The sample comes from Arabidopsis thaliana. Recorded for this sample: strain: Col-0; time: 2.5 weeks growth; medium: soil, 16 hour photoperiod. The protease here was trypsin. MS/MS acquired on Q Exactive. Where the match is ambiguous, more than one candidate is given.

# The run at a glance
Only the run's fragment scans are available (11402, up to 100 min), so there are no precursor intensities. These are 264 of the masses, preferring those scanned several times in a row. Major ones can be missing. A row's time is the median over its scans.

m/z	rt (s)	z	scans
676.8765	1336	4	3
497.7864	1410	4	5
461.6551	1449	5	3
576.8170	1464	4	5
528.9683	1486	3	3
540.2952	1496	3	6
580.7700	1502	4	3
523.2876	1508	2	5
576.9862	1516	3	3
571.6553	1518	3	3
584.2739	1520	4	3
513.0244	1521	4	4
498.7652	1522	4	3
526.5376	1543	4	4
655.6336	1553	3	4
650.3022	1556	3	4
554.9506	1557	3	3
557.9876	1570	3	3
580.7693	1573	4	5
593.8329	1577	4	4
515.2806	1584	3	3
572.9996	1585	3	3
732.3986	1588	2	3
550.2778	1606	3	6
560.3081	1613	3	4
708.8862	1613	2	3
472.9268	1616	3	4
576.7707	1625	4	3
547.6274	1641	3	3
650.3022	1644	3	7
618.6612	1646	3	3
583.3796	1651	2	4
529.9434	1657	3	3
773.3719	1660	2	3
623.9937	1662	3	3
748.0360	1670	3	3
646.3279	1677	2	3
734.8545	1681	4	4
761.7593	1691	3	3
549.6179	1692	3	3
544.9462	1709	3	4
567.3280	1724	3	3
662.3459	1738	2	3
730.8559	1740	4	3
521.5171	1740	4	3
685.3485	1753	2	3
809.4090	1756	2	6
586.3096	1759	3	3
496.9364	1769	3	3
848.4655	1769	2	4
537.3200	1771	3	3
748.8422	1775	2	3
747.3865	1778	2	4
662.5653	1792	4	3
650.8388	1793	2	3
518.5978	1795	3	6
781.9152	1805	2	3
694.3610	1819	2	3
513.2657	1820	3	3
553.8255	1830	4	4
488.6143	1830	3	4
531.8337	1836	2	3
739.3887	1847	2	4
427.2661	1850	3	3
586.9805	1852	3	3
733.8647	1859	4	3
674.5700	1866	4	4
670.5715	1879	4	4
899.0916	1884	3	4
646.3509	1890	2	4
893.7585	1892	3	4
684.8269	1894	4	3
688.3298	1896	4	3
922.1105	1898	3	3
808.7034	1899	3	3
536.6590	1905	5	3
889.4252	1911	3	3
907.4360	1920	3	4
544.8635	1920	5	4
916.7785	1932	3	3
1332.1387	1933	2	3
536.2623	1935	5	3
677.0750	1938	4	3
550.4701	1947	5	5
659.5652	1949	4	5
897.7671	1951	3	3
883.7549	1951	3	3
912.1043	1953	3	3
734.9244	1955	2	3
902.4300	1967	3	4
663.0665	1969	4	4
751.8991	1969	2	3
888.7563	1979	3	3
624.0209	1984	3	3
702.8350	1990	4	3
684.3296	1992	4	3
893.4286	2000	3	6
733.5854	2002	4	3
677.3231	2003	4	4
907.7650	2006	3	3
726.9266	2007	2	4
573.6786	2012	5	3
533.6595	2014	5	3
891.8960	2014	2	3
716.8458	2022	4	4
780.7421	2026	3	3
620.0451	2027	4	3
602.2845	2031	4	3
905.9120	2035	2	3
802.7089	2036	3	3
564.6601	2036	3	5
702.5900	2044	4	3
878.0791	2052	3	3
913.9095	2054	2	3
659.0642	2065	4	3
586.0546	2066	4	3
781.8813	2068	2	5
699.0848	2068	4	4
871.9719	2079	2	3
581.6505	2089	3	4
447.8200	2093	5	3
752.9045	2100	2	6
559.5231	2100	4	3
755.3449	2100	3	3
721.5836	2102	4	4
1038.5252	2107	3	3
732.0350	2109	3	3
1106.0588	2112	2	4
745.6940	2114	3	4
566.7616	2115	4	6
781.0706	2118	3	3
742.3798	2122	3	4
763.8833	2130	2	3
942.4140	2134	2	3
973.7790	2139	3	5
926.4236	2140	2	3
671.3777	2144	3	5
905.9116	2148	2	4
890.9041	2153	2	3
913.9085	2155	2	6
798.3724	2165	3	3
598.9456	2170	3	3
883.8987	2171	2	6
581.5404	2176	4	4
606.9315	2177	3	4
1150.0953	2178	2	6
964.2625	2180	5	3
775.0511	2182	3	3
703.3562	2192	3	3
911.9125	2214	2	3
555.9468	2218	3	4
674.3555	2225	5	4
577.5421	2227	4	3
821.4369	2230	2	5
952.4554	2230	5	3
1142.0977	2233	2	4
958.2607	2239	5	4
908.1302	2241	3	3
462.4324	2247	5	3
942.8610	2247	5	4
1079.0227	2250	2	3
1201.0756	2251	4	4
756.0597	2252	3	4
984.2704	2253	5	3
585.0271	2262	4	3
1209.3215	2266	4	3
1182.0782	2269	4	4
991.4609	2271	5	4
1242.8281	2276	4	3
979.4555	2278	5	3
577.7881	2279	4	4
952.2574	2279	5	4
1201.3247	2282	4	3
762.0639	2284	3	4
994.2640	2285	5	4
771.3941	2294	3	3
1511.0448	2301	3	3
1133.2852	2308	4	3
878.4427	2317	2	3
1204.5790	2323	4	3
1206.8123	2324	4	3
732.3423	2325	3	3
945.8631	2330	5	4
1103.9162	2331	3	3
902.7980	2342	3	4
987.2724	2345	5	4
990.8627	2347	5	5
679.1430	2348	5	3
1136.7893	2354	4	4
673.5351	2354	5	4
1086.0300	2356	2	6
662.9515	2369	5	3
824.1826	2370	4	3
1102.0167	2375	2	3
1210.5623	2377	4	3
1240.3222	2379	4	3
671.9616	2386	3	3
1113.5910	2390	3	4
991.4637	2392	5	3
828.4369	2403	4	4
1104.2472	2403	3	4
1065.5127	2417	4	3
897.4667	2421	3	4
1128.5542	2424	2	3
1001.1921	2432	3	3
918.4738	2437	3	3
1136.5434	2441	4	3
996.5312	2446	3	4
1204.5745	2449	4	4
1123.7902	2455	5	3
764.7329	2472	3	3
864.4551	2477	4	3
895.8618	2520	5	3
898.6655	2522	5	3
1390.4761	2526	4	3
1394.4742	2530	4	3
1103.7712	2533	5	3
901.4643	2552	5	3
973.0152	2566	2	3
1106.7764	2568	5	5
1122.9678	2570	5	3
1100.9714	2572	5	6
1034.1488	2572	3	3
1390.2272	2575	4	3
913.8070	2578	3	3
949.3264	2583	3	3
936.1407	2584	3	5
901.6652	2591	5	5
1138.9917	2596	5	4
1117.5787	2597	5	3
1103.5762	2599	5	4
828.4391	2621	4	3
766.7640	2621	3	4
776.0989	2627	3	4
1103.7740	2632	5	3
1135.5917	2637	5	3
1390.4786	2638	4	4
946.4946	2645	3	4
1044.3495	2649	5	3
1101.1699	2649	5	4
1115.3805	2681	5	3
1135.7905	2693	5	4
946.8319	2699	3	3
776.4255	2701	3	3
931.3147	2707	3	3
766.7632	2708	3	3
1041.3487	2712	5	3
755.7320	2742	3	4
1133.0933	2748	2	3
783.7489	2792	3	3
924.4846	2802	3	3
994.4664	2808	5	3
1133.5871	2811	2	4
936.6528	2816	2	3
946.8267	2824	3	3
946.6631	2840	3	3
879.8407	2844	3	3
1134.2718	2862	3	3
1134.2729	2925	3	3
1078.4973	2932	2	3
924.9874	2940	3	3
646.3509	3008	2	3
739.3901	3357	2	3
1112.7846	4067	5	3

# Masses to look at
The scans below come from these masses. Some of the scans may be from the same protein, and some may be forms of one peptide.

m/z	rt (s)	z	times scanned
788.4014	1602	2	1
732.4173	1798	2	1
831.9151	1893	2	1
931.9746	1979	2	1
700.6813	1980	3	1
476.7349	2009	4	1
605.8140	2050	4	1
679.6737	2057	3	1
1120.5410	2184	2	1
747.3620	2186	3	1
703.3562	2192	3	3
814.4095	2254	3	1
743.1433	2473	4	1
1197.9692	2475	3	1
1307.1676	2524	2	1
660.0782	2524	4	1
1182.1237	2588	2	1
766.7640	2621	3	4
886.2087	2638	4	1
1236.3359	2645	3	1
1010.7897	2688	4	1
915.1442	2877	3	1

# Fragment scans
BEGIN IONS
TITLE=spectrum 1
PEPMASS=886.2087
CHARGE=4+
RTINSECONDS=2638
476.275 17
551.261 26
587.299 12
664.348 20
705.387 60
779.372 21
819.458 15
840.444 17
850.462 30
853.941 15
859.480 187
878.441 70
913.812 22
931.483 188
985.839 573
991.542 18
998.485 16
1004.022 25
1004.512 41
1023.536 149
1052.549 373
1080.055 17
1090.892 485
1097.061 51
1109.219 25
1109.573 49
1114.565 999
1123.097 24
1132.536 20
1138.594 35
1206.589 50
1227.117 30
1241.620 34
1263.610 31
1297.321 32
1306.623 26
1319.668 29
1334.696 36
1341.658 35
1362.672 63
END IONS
What each peak is: 476.275: y4; 705.387: y6 +TQ; 859.480: y15++; 1004.022: y18++ +SSD; 1097.061: y20++ +SV; 840.444: y23+++ +RGL; 931.483: y26+++ +GTD; 985.839: y27+++ +Y; 1023.536: y28+++ +L; 1052.549: y29+++ +S; 1090.892: y30+++ +D; 1114.565: y31+++ +A; 587.299: b6; 1241.620: b24++; 1362.672: b26++ +EL; 850.462: y15-H2O++; 1132.536: b22-H2O++
First choice: SLADSLYGTDRGLSVSSDTRAEISELITQLESK
Assignment confidence: 90%
From: Probable plastid-lipid-associated protein 1, chloroplastic (PAP1, O81439)

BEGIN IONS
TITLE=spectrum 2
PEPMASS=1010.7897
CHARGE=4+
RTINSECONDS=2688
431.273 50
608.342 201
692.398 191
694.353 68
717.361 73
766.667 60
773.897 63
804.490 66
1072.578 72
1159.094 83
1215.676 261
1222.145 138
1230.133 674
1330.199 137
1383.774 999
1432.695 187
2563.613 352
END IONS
What each peak is: 804.490: y7; 1215.676: y11; 608.342: y11++; 1383.774: y13 +PA; 692.398: y13++; 1432.695: b14; 1230.133: b23++
First choice: GLSVSSDTRAEISELITQLESKNPTPAPNEALFLLNGK
Assignment confidence: 60%
From: Probable plastid-lipid-associated protein 1, chloroplastic (PAP1, O81439), if the peptide is right

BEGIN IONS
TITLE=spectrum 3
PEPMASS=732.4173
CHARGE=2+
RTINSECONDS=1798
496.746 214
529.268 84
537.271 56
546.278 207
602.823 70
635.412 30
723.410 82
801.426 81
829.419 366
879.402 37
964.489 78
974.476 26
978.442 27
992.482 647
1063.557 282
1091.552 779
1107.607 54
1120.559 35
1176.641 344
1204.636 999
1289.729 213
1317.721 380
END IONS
What each peak is: 635.412: y5; 1107.607: y11; 829.419: b9; 992.482: b10 +Y; 496.746: b10++; 1091.552: b11 +V; 546.278: b11++; 1204.636: b12 +L; 602.823: b12++; 1317.721: b13 +I; 974.476: b10-H2O; 537.271: b11-H2O++; 801.426: a9; 964.489: a10; 1063.557: a11; 1176.641: a12; 1289.729: a13; 723.410: precursor-H2O++
First choice: ISRGDGGSVYVLIK
Assignment confidence: 99%
From: Probable plastid-lipid-associated protein 1, chloroplastic (PAP1, O81439)

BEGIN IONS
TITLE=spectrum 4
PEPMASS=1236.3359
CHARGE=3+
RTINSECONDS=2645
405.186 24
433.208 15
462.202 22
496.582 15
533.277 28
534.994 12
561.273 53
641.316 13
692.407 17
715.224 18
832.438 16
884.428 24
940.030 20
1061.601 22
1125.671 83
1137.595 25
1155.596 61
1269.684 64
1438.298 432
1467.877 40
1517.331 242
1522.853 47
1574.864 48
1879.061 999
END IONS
What each peak is: 1125.671: y10; 1879.061: y17; 940.030: y17++; 1438.298: y26++; 1517.331: y28++ +GT; 462.202: b4; 561.273: b5 +V; 533.277: a5; 641.316: int PESVEV
First choice: FEQGVIGTPQLTDSIEIPESVEVLGQKIDLNPIK
Assignment confidence: 60%
From: Probable plastid-lipid-associated protein 1, chloroplastic (PAP1, O81439), if the peptide is right

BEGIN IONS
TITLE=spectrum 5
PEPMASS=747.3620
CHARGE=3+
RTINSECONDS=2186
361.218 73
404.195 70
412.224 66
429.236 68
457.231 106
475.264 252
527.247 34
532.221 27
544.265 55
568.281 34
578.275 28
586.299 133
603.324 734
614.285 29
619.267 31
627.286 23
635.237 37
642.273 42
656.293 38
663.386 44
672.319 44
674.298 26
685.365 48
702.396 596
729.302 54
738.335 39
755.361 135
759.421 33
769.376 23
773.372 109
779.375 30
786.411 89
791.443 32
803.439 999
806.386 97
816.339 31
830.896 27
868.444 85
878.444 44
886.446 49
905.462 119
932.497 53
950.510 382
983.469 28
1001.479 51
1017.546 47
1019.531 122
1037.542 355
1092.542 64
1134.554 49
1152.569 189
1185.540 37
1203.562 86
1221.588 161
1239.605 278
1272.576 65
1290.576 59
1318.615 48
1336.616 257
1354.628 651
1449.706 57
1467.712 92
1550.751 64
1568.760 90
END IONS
What each peak is: 361.218: y3 +SVR; 475.264: y4 +N; 603.324: y5 +Q; 702.396: y6 +V; 803.439: y7 +T; 950.510: y8 +F; 1037.542: y9 +S; 1152.569: y10 +D; 1239.605: y11 +S; 1354.628: y12 +D; 1467.712: y13 +I; 1568.760: y14 +T; 457.231: b4; 544.265: b5 +S; 672.319: b6 +Q; 773.372: b7 +T; 886.446: b8 +I; 1001.479: b9 +D; 1290.576: b12 +SDS; 586.299: y5-NH3; 685.365: y6-NH3; 786.411: y7-NH3; 932.497: y8-H2O; 1019.531: y9-H2O; 1134.554: y10-H2O; 568.281: y10-NH3++; 1221.588: y11-H2O; 1336.616: y12-H2O; 1449.706: y13-H2O; 1550.751: y14-H2O; 755.361: b7-H2O; 868.444: b8-H2O; 983.469: b9-H2O; 1185.540: b11-H2O; 1272.576: b12-H2O; 429.236: a4
First choice: VDEISQTIDSDSFTVQNSVR
Assignment confidence: 99%
From: Probable plastid-lipid-associated protein 1, chloroplastic (PAP1, O81439)

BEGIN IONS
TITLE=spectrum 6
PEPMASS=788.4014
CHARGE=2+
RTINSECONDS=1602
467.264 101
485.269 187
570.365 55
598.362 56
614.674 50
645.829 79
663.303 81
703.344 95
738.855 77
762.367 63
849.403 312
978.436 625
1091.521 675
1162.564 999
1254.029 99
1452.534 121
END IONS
What each peak is: 663.303: y5; 762.367: y6 +V; 849.403: y7 +S; 978.436: y8 +E; 1091.521: y9 +I; 1162.564: y10 +A; 645.829: y11++ +K; 703.344: y12++ +D; 738.855: y13++ +A; 485.269: b5; 598.362: b6 +I; 467.264: b5-H2O; 570.365: a6
First choice: VADKAIESVEETER
Assignment confidence: 99%
From: Probable plastid-lipid-associated protein 1, chloroplastic (PAP1, O81439)

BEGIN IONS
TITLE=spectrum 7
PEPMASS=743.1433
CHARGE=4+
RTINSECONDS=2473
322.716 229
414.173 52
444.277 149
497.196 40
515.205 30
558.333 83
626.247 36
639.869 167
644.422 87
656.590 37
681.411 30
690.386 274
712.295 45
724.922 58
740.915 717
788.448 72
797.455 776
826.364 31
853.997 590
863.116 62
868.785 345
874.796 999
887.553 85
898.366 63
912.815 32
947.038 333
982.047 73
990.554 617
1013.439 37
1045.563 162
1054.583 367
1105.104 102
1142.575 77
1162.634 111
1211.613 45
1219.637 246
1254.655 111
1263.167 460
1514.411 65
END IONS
What each peak is: 644.422: y5; 322.716: y5++; 887.553: y7 +KD; 444.277: y7++; 558.333: y9++ +LD; 639.869: y10++ +Y; 690.386: y11++ +T; 740.915: y12++ +T; 797.455: y13++ +L; 853.997: y14++ +L; 947.038: y15++ +W; 990.554: y16++ +S; 1054.583: y17++ +Q; 1105.104: y18++ +T; 1219.637: y20++ +DN; 1263.167: y21++ +S; 874.796: y22+++ +P; 788.448: y13-H2O++; 982.047: y16-NH3++; 1254.655: y21-NH3++; 1211.613: b21-NH3++
First choice: FSLPSDNTQSWLLTTYLDKDLRISR
Assignment confidence: 99%
From: Probable plastid-lipid-associated protein 1, chloroplastic (PAP1, O81439)

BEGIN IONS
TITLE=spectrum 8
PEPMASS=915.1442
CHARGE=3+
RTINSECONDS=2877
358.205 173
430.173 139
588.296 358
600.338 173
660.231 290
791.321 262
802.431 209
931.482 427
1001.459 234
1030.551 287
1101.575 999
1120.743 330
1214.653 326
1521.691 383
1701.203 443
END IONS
What each peak is: 358.205: y3 +NPK; 588.296: y5 +TE; 802.431: y7 +TL; 931.482: y8 +E; 1030.551: y9 +V; 1101.575: y10 +A; 1214.653: y11 +L; 791.321: b7; 1001.459: b9 +PI; 430.173: b4-H2O; 660.231: b6-H2O
First choice: EFNGDDIPIISGSALLAVETLTENPK
Assignment confidence: 90%
From: Elongation factor Tu, chloroplastic (TUFA, P17745)

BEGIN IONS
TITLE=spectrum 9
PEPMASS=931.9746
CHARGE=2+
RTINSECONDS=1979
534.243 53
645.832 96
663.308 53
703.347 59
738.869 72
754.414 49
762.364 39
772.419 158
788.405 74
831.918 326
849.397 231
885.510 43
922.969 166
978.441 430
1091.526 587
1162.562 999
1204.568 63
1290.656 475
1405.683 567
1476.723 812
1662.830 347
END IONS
Against scan 6, the neutral mass is about 287.15 Da heavier. The peaks in common include scan 6's y6, y7, y8, y9, y10, y11++, y12++ and y13++. Shifted by that mass: scan 6's b5 to 772.419 (b8 here), b6 to 885.510 (b9 here).
What each peak is: 762.364: y6; 849.397: y7 +S; 978.441: y8 +E; 1091.526: y9 +I; 1162.562: y10 +A; 1290.656: y11 +K; 645.832: y11++; 1405.683: y12 +D; 703.347: y12++; 1476.723: y13 +A; 738.869: y13++; 788.405: y14++ +V; 1662.830: y15 +S; 831.918: y15++; 772.419: b8; 885.510: b9 +I; 754.414: b8-H2O; 922.969: precursor-H2O++
First choice: TVSVADKAIESVEETER
Assignment confidence: 99%
From: Probable plastid-lipid-associated protein 1, chloroplastic (PAP1, O81439)

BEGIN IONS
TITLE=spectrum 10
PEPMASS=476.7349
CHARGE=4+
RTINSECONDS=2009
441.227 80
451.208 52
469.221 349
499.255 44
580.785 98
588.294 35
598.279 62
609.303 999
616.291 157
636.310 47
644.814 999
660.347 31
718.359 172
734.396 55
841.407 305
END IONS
What each peak is: 841.407: y6; 499.255: y7++ +R; 609.303: y9++ +GY; 469.221: b4; 616.291: b5 +F; 580.785: b10++; 644.814: b11++ +Q; 718.359: b12++ +F; 451.208: b4-H2O; 598.279: b5-H2O; 636.310: b11-NH3++; 441.227: a4; 588.294: a5
First choice: HSPFFAGYRPQFYMR
Assignment confidence: 99%
From: Elongation factor Tu, chloroplastic (TUFA, P17745)

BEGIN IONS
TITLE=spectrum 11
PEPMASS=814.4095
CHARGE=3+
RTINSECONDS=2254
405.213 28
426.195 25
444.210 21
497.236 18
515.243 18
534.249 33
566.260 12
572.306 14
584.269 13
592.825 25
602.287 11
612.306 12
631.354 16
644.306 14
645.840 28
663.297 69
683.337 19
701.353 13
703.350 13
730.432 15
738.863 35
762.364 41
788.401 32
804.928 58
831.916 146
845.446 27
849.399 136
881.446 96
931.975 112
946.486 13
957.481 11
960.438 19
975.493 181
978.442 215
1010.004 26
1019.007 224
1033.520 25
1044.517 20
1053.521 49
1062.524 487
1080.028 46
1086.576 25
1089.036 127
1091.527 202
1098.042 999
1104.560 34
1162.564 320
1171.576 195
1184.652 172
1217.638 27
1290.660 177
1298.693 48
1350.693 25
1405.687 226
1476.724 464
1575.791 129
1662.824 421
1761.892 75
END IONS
Compared with scan 9, this peptide measures about 578.27 Da heavier. Recurring here: that scan's y11++, y12, y12++, y13, y13++, y14++, y15 and y15++. Moved by the same mass: scan 9's b8 to 1350.693 (b14 here).
What each peak is: 534.249: y4; 663.297: y5 +E; 762.364: y6 +V; 849.399: y7 +S; 978.442: y8 +E; 1091.527: y9 +I; 1162.564: y10 +A; 1290.660: y11 +K; 645.840: y11++; 1405.687: y12 +D; 703.350: y12++; 1476.724: y13 +A; 738.863: y13++; 1575.791: y14 +V; 788.401: y14++; 1662.824: y15 +S; 831.916: y15++; 1761.892: y16 +V; 881.446: y16++; 931.975: y17++ +T; 975.493: y18++ +S; 1062.524: y20++ +SS; 1098.042: y21++ +A; 1171.576: y22++ +F; 405.213: b4; 1350.693: b14; 1019.007: b20++; 960.438: y8-H2O; 1053.521: y20-H2O++; 1089.036: y21-H2O++; 1010.004: b20-H2O++
First choice: VFASSSTVSVADKAIESVEETER
Assignment confidence: 99%
From: Probable plastid-lipid-associated protein 1, chloroplastic (PAP1, O81439)

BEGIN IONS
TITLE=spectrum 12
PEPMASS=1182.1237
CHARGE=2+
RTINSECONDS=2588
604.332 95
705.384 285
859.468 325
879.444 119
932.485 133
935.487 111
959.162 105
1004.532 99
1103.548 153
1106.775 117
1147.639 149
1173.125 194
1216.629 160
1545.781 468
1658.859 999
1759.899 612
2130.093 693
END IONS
What each peak is: 604.332: y5; 705.384: y6 +T; 1147.639: y10; 859.468: y15++; 1103.548: b11; 1216.629: b12 +I; 1545.781: b15 +SEL; 1658.859: b16 +I; 1759.899: b17 +T; 2130.093: b20 +QLE; 935.487: b18-H2O++; 1173.125: precursor-H2O++
First choice: GLSVSSDTRAEISELITQLESK
Assignment confidence: 90%
From: Probable plastid-lipid-associated protein 1, chloroplastic (PAP1, O81439)

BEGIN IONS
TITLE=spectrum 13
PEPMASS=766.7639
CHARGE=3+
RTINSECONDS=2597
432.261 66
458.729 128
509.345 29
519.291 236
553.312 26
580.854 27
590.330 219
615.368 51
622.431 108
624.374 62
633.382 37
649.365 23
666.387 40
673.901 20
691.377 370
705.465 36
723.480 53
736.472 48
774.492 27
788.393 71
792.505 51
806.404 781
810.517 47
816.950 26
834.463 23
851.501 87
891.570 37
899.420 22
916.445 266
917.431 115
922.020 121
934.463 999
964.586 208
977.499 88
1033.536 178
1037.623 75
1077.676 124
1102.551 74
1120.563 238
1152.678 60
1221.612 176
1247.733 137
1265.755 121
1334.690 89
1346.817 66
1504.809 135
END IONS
What each peak is: 432.261: y4; 519.291: y5 +S; 590.330: y6 +A; 691.377: y7 +T; 806.404: y8 +D; 934.463: y9 +Q; 1033.536: y10 +V; 1120.563: y11 +S; 1221.612: y12 +T; 1334.690: y13 +L; 1504.809: y15 +GL; 816.950: y16++ +K; 922.020: y18++ +PI; 666.387: b6; 851.501: b8 +KG; 964.586: b9 +L; 1077.676: b10 +L; 1265.755: b12 +TS; 633.382: b12++; 788.393: y8-H2O; 916.445: y9-H2O; 917.431: y9-NH3; 458.729: y9-H2O++; 1102.551: y11-H2O; 649.365: b6-NH3; 834.463: b8-NH3; 580.854: b11-H2O++; 1247.733: b12-H2O; 624.374: b12-H2O++; 1346.817: b13-H2O; 673.901: b13-H2O++; 509.345: int PIKGL; 622.431: int PIKGLL
First choice: IDLNPIKGLLTSVQDTASSVAR
Assignment confidence: 99%
From: Probable plastid-lipid-associated protein 1, chloroplastic (PAP1, O81439)

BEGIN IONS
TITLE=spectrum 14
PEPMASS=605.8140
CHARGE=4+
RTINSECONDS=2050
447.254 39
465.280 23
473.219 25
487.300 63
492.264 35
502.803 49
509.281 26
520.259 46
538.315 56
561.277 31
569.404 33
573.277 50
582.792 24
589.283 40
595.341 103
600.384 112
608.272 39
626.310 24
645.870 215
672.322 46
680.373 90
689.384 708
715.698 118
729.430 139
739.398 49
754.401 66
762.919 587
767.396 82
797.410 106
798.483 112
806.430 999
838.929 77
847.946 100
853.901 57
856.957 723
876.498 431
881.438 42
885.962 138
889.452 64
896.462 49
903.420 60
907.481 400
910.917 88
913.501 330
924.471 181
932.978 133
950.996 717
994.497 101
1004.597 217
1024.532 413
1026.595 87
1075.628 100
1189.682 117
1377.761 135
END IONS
What each peak is: 487.300: y4; 600.384: y5 +I; 729.430: y6 +E; 876.498: y7 +F; 1004.597: y8 +K; 502.803: y8++; 1075.628: y9 +A; 538.315: y9++; 1189.682: y10 +N; 595.341: y10++; 645.870: y11++ +T; 1377.761: y12 +S; 689.384: y12++; 762.919: y13++ +F; 806.430: y14++ +S; 856.957: y15++ +T; 907.481: y16++ +T; 950.996: y17++ +S; 1024.532: y18++ +F; 715.698: y19+++ +P; 520.259: b5; 910.917: b17++; 680.373: y12-H2O++; 754.401: y13-NH3++; 847.946: y15-H2O++; 589.283: b6-H2O; 492.264: a5
First choice: FAGPFSTTSFSTNAKFEIRSPK
Assignment confidence: 99%
From: Probable plastid-lipid-associated protein 1, chloroplastic (PAP1, O81439)

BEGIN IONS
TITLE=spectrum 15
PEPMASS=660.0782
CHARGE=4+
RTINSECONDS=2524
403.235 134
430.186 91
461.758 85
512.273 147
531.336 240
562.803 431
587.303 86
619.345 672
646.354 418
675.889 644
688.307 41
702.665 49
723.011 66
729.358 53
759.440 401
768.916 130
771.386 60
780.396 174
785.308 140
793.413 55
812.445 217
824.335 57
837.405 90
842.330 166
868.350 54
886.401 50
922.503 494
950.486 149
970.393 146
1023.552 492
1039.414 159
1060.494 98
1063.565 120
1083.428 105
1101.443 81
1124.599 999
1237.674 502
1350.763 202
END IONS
What each peak is: 403.235: y3 +DLR; 646.354: y5 +DK; 759.440: y6 +L; 922.503: y7 +Y; 461.758: y7++; 1023.552: y8 +T; 512.273: y8++; 1124.599: y9 +T; 562.803: y9++; 1237.674: y10 +L; 619.345: y10++; 1350.763: y11 +L; 675.889: y11++; 812.445: y13++ +SW; 785.308: b7; 1101.443: b10 +TQS; 868.350: b8-H2O; 1083.428: b10-H2O
First choice: FSLPSDNTQSWLLTTYLDKDLR plus an aluminium ion in place of three protons (+23.958 Da), site not determined
Assignment confidence: 90%
From: Probable plastid-lipid-associated protein 1, chloroplastic (PAP1, O81439)

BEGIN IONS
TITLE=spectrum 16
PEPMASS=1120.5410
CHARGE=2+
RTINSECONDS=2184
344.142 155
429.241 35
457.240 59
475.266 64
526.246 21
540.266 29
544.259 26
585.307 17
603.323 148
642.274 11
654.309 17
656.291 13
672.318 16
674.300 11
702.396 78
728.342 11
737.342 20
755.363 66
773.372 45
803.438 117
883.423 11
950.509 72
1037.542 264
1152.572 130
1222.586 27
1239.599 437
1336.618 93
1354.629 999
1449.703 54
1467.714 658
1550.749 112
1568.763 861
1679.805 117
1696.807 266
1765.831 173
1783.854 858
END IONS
Same neutral mass as scan 5, in a different charge state and at about the same time. The peaks in common include scan 5's y7, y8, y9, y10, y11, y12, y13 and y14.
What each peak is: 475.266: y4; 603.323: y5 +Q; 702.396: y6 +V; 803.438: y7 +T; 950.509: y8 +F; 1037.542: y9 +S; 1152.572: y10 +D; 1239.599: y11 +S; 1354.629: y12 +D; 1467.714: y13 +I; 1568.763: y14 +T; 1696.807: y15 +Q; 1783.854: y16 +S; 344.142: b3 +VDE; 544.259: b5 +IS; 672.318: b6 +Q; 773.372: b7 +T; 1765.831: b16; 585.307: y5-H2O; 1222.586: y11-NH3; 1336.618: y12-H2O; 1449.703: y13-H2O; 1550.749: y14-H2O; 1679.805: y15-NH3; 883.423: y16-H2O++; 526.246: b5-H2O; 654.309: b6-H2O; 755.363: b7-H2O
First choice: VDEISQTIDSDSFTVQNSVR
Assignment confidence: 99%
From: Probable plastid-lipid-associated protein 1, chloroplastic (PAP1, O81439)

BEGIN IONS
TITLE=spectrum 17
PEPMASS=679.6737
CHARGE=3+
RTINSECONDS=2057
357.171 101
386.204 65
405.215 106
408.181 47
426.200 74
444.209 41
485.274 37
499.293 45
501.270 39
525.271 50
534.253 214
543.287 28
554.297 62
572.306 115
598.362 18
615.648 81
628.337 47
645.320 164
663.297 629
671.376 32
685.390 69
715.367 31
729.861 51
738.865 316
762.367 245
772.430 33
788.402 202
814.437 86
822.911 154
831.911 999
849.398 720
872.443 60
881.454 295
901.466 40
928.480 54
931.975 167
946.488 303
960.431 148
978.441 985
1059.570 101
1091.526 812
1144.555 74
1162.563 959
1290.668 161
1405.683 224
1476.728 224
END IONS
Relative to scan 9, the neutral mass is about 174.06 Da heavier. The peaks in common include scan 9's y9, y10, y11, y12, y13, y13++, y14++ and y15++. Moved by the same mass: scan 9's b8 to 946.488 (b10 here), b9 to 1059.570 (b11 here).
What each peak is: 405.215: y3 +TER; 534.253: y4 +E; 663.297: y5 +E; 762.367: y6 +V; 849.398: y7 +S; 978.441: y8 +E; 1091.526: y9 +I; 1162.563: y10 +A; 1290.668: y11 +K; 1405.683: y12 +D; 1476.728: y13 +A; 738.865: y13++; 788.402: y14++ +V; 831.911: y15++ +S; 881.454: y16++ +V; 931.975: y17++ +T; 946.488: b10; 1059.570: b11 +I; 960.431: y8-H2O; 1144.555: y10-H2O; 729.861: y13-H2O++; 822.911: y15-H2O++; 872.443: y16-H2O++; 444.209: b5-H2O; 928.480: b10-H2O; 386.204: int ADKA
First choice: SSTVSVADKAIESVEETER
Assignment confidence: 99%
From: Probable plastid-lipid-associated protein 1, chloroplastic (PAP1, O81439)

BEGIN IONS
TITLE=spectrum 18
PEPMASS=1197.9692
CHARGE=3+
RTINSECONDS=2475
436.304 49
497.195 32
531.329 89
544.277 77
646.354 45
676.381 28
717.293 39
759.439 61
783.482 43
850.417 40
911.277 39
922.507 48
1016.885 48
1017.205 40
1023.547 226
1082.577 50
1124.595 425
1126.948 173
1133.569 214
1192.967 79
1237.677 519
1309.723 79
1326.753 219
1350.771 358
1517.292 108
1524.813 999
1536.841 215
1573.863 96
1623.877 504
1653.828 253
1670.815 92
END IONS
Against scan 15, the neutral mass is about 954.60 Da heavier. Shared peaks include that scan's y5, y6, y7, y8, y9, y10 and y11.
What each peak is: 531.329: y4; 646.354: y5 +D; 759.439: y6 +L; 922.507: y7 +Y; 1023.547: y8 +T; 1124.595: y9 +T; 1237.677: y10 +L; 1350.771: y11 +L; 1536.841: y12 +W; 1623.877: y13 +S; 1133.569: y19++; 1524.813: y26++; 544.277: b5; 1326.753: b12; 1309.723: b12-NH3
First choice: TISNQPPLKFSLPSDNTQSWLLTTYLDKDLR
Assignment confidence: 90%
From: Probable plastid-lipid-associated protein 1, chloroplastic (PAP1, O81439)

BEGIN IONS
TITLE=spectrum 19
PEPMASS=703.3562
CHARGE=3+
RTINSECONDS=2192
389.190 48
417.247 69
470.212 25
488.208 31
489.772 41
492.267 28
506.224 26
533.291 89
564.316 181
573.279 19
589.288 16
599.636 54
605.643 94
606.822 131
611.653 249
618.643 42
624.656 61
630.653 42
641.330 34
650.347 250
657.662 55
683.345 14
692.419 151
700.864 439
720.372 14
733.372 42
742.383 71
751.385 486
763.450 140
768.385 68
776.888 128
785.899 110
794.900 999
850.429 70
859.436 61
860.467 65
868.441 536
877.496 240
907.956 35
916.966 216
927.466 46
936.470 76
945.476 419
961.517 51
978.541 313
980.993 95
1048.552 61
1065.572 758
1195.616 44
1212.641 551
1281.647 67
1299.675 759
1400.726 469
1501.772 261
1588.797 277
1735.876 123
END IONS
Relative to scan 14, the neutral mass is about 312.18 Da lighter. Moved by the same mass: scan 14's y6 to 417.247 (y3 here), y7 to 564.316 (y4 here), y8 to 692.419 (y5 here), y9 to 763.450 (y6 here), y10 to 877.496 (y7 here).
What each peak is: 417.247: y3 +EIR; 564.316: y4 +F; 692.419: y5 +K; 763.450: y6 +A; 877.496: y7 +N; 978.541: y8 +T; 489.772: y8++; 1065.572: y9 +S; 533.291: y9++; 1212.641: y10 +F; 606.822: y10++; 1299.675: y11 +S; 650.347: y11++; 1400.726: y12 +T; 700.864: y12++; 1501.772: y13 +T; 751.385: y13++; 1588.797: y14 +S; 794.900: y14++; 1735.876: y15 +F; 868.441: y15++; 916.966: y16++ +P; 945.476: y17++ +G; 630.653: y17+++; 980.993: y18++ +A; 860.467: y7-NH3; 961.517: y8-NH3; 1048.552: y9-NH3; 1195.616: y10-NH3; 641.330: y11-H2O++; 742.383: y13-H2O++; 785.899: y14-H2O++; 859.436: y15-H2O++; 907.956: y16-H2O++; 936.470: y17-H2O++
First choice: FAGPFSTTSFSTNAKFEIR
Assignment confidence: 99%
From: Probable plastid-lipid-associated protein 1, chloroplastic (PAP1, O81439)

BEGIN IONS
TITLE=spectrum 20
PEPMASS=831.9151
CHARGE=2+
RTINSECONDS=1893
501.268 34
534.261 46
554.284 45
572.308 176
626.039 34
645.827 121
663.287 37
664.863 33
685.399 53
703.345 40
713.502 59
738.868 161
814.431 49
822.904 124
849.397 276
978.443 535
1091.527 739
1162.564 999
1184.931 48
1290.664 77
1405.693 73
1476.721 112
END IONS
Compared with scan 6, this peptide measures about 87.03 Da heavier. Recurring here: that scan's y5, y7, y8, y9, y10, y11++, y12++ and y13++. Moved by the same mass: that scan's b5 to 572.308 (b6 here), b6 to 685.399 (b7 here).
What each peak is: 534.261: y4; 663.287: y5 +E; 849.397: y7 +SV; 978.443: y8 +E; 1091.527: y9 +I; 1162.564: y10 +A; 1290.664: y11 +K; 645.827: y11++; 1405.693: y12 +D; 703.345: y12++; 1476.721: y13 +A; 738.868: y13++; 501.268: b5; 572.308: b6 +A; 685.399: b7 +I; 814.431: b8 +E; 822.904: precursor-H2O++
First choice: SVADKAIESVEETER
Assignment confidence: 99%
From: Probable plastid-lipid-associated protein 1, chloroplastic (PAP1, O81439)

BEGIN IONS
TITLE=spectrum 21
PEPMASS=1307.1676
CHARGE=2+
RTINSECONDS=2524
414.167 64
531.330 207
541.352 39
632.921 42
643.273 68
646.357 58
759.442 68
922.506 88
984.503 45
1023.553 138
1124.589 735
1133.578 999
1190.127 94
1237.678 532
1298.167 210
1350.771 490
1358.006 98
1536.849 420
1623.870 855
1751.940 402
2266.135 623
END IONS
Compared with scan 15, this peptide measures about 23.96 Da lighter. Recurring here: scan 15's y5, y6, y7, y8, y9, y10 and y11.
What each peak is: 531.330: y4; 646.357: y5 +D; 759.442: y6 +L; 922.506: y7 +Y; 1023.553: y8 +T; 1124.589: y9 +T; 1237.678: y10 +L; 1350.771: y11 +L; 1536.849: y12 +W; 1623.870: y13 +S; 1751.940: y14 +Q; 2266.135: y19; 1133.578: y19++; 1190.127: y20++ +L; 1298.167: precursor-H2O++; 414.167: int PSDN; 643.273: int PSDNTQ
First choice: FSLPSDNTQSWLLTTYLDKDLR
Assignment confidence: 99%
From: Probable plastid-lipid-associated protein 1, chloroplastic (PAP1, O81439)

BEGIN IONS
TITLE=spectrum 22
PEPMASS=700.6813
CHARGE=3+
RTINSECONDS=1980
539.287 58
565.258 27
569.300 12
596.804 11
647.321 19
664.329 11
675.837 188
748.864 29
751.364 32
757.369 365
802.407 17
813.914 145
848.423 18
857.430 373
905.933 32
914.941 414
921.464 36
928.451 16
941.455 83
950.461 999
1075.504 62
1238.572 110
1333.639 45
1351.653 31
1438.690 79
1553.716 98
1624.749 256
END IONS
What each peak is: 565.258: y5; 664.329: y6 +V; 751.364: y7 +S; 921.464: y9 +GL; 539.287: y10++ +R; 596.804: y11++ +D; 647.321: y12++ +T; 675.837: y13++ +G; 757.369: y14++ +Y; 813.914: y15++ +L; 857.430: y16++ +S; 914.941: y17++ +D; 950.461: y18++ +A; 1333.639: y13-NH3; 748.864: y14-NH3++; 848.423: y16-H2O++; 905.933: y17-H2O++; 941.455: y18-H2O++; 569.300: b6-H2O
First choice: SLADSLYGTDRGLSVSSDTR
Assignment confidence: 99%
From: Probable plastid-lipid-associated protein 1, chloroplastic (PAP1, O81439)

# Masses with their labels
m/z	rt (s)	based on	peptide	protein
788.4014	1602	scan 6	VADKAIESVEETER	PAP1
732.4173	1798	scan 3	ISRGDGGSVYVLIK	PAP1
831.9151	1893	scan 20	SVADKAIESVEETER	PAP1
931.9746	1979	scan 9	TVSVADKAIESVEETER	PAP1
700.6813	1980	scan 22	SLADSLYGTDRGLSVSSDTR	PAP1
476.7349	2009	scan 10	HSPFFAGYRPQFYMR	TUFA
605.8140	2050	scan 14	FAGPFSTTSFSTNAKFEIRSPK	PAP1
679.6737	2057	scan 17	SSTVSVADKAIESVEETER	PAP1
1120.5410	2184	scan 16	VDEISQTIDSDSFTVQNSVR	PAP1
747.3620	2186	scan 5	VDEISQTIDSDSFTVQNSVR	PAP1
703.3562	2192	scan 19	FAGPFSTTSFSTNAKFEIR	PAP1
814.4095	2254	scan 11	VFASSSTVSVADKAIESVEETER	PAP1
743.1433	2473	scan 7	FSLPSDNTQSWLLTTYLDKDLRISR	PAP1
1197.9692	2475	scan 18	TISNQPPLKFSLPSDNTQSWLLTTYLDKDLR	PAP1
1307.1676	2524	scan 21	FSLPSDNTQSWLLTTYLDKDLR	PAP1
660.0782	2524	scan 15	FSLPSDNTQSWLLTTYLDKDLR with an aluminium ion in place of three protons (+23.958 Da) (unlocalised)	PAP1
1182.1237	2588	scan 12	GLSVSSDTRAEISELITQLESK	PAP1
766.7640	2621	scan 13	IDLNPIKGLLTSVQDTASSVAR	PAP1
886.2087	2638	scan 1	SLADSLYGTDRGLSVSSDTRAEISELITQLESK	PAP1
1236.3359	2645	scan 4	FEQGVIGTPQLTDSIEIPESVEVLGQKIDLNPIK (uncertain)	PAP1, if the peptide is right
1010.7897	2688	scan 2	GLSVSSDTRAEISELITQLESKNPTPAPNEALFLLNGK (uncertain)	PAP1, if the peptide is right
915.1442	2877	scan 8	EFNGDDIPIISGSALLAVETLTENPK	TUFA

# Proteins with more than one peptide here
- Scans 1, 3, 5, 6, 7, 9, 11, 12, 13, 14, 15, 16, 17, 18, 19, 20, 21 and 22: 16 peptides of Probable plastid-lipid-associated protein 1, chloroplastic (PAP1, O81439). These scans cover residues 71-93, 97-129, 170-211 and 244-310 of its 318 residues. Scans 2 and 4 may belong here too.
- Scans 8 and 10: 2 peptides of Elongation factor Tu, chloroplastic (TUFA, P17745). These scans cover residues 229-254 and 397-411 of its 476 residues.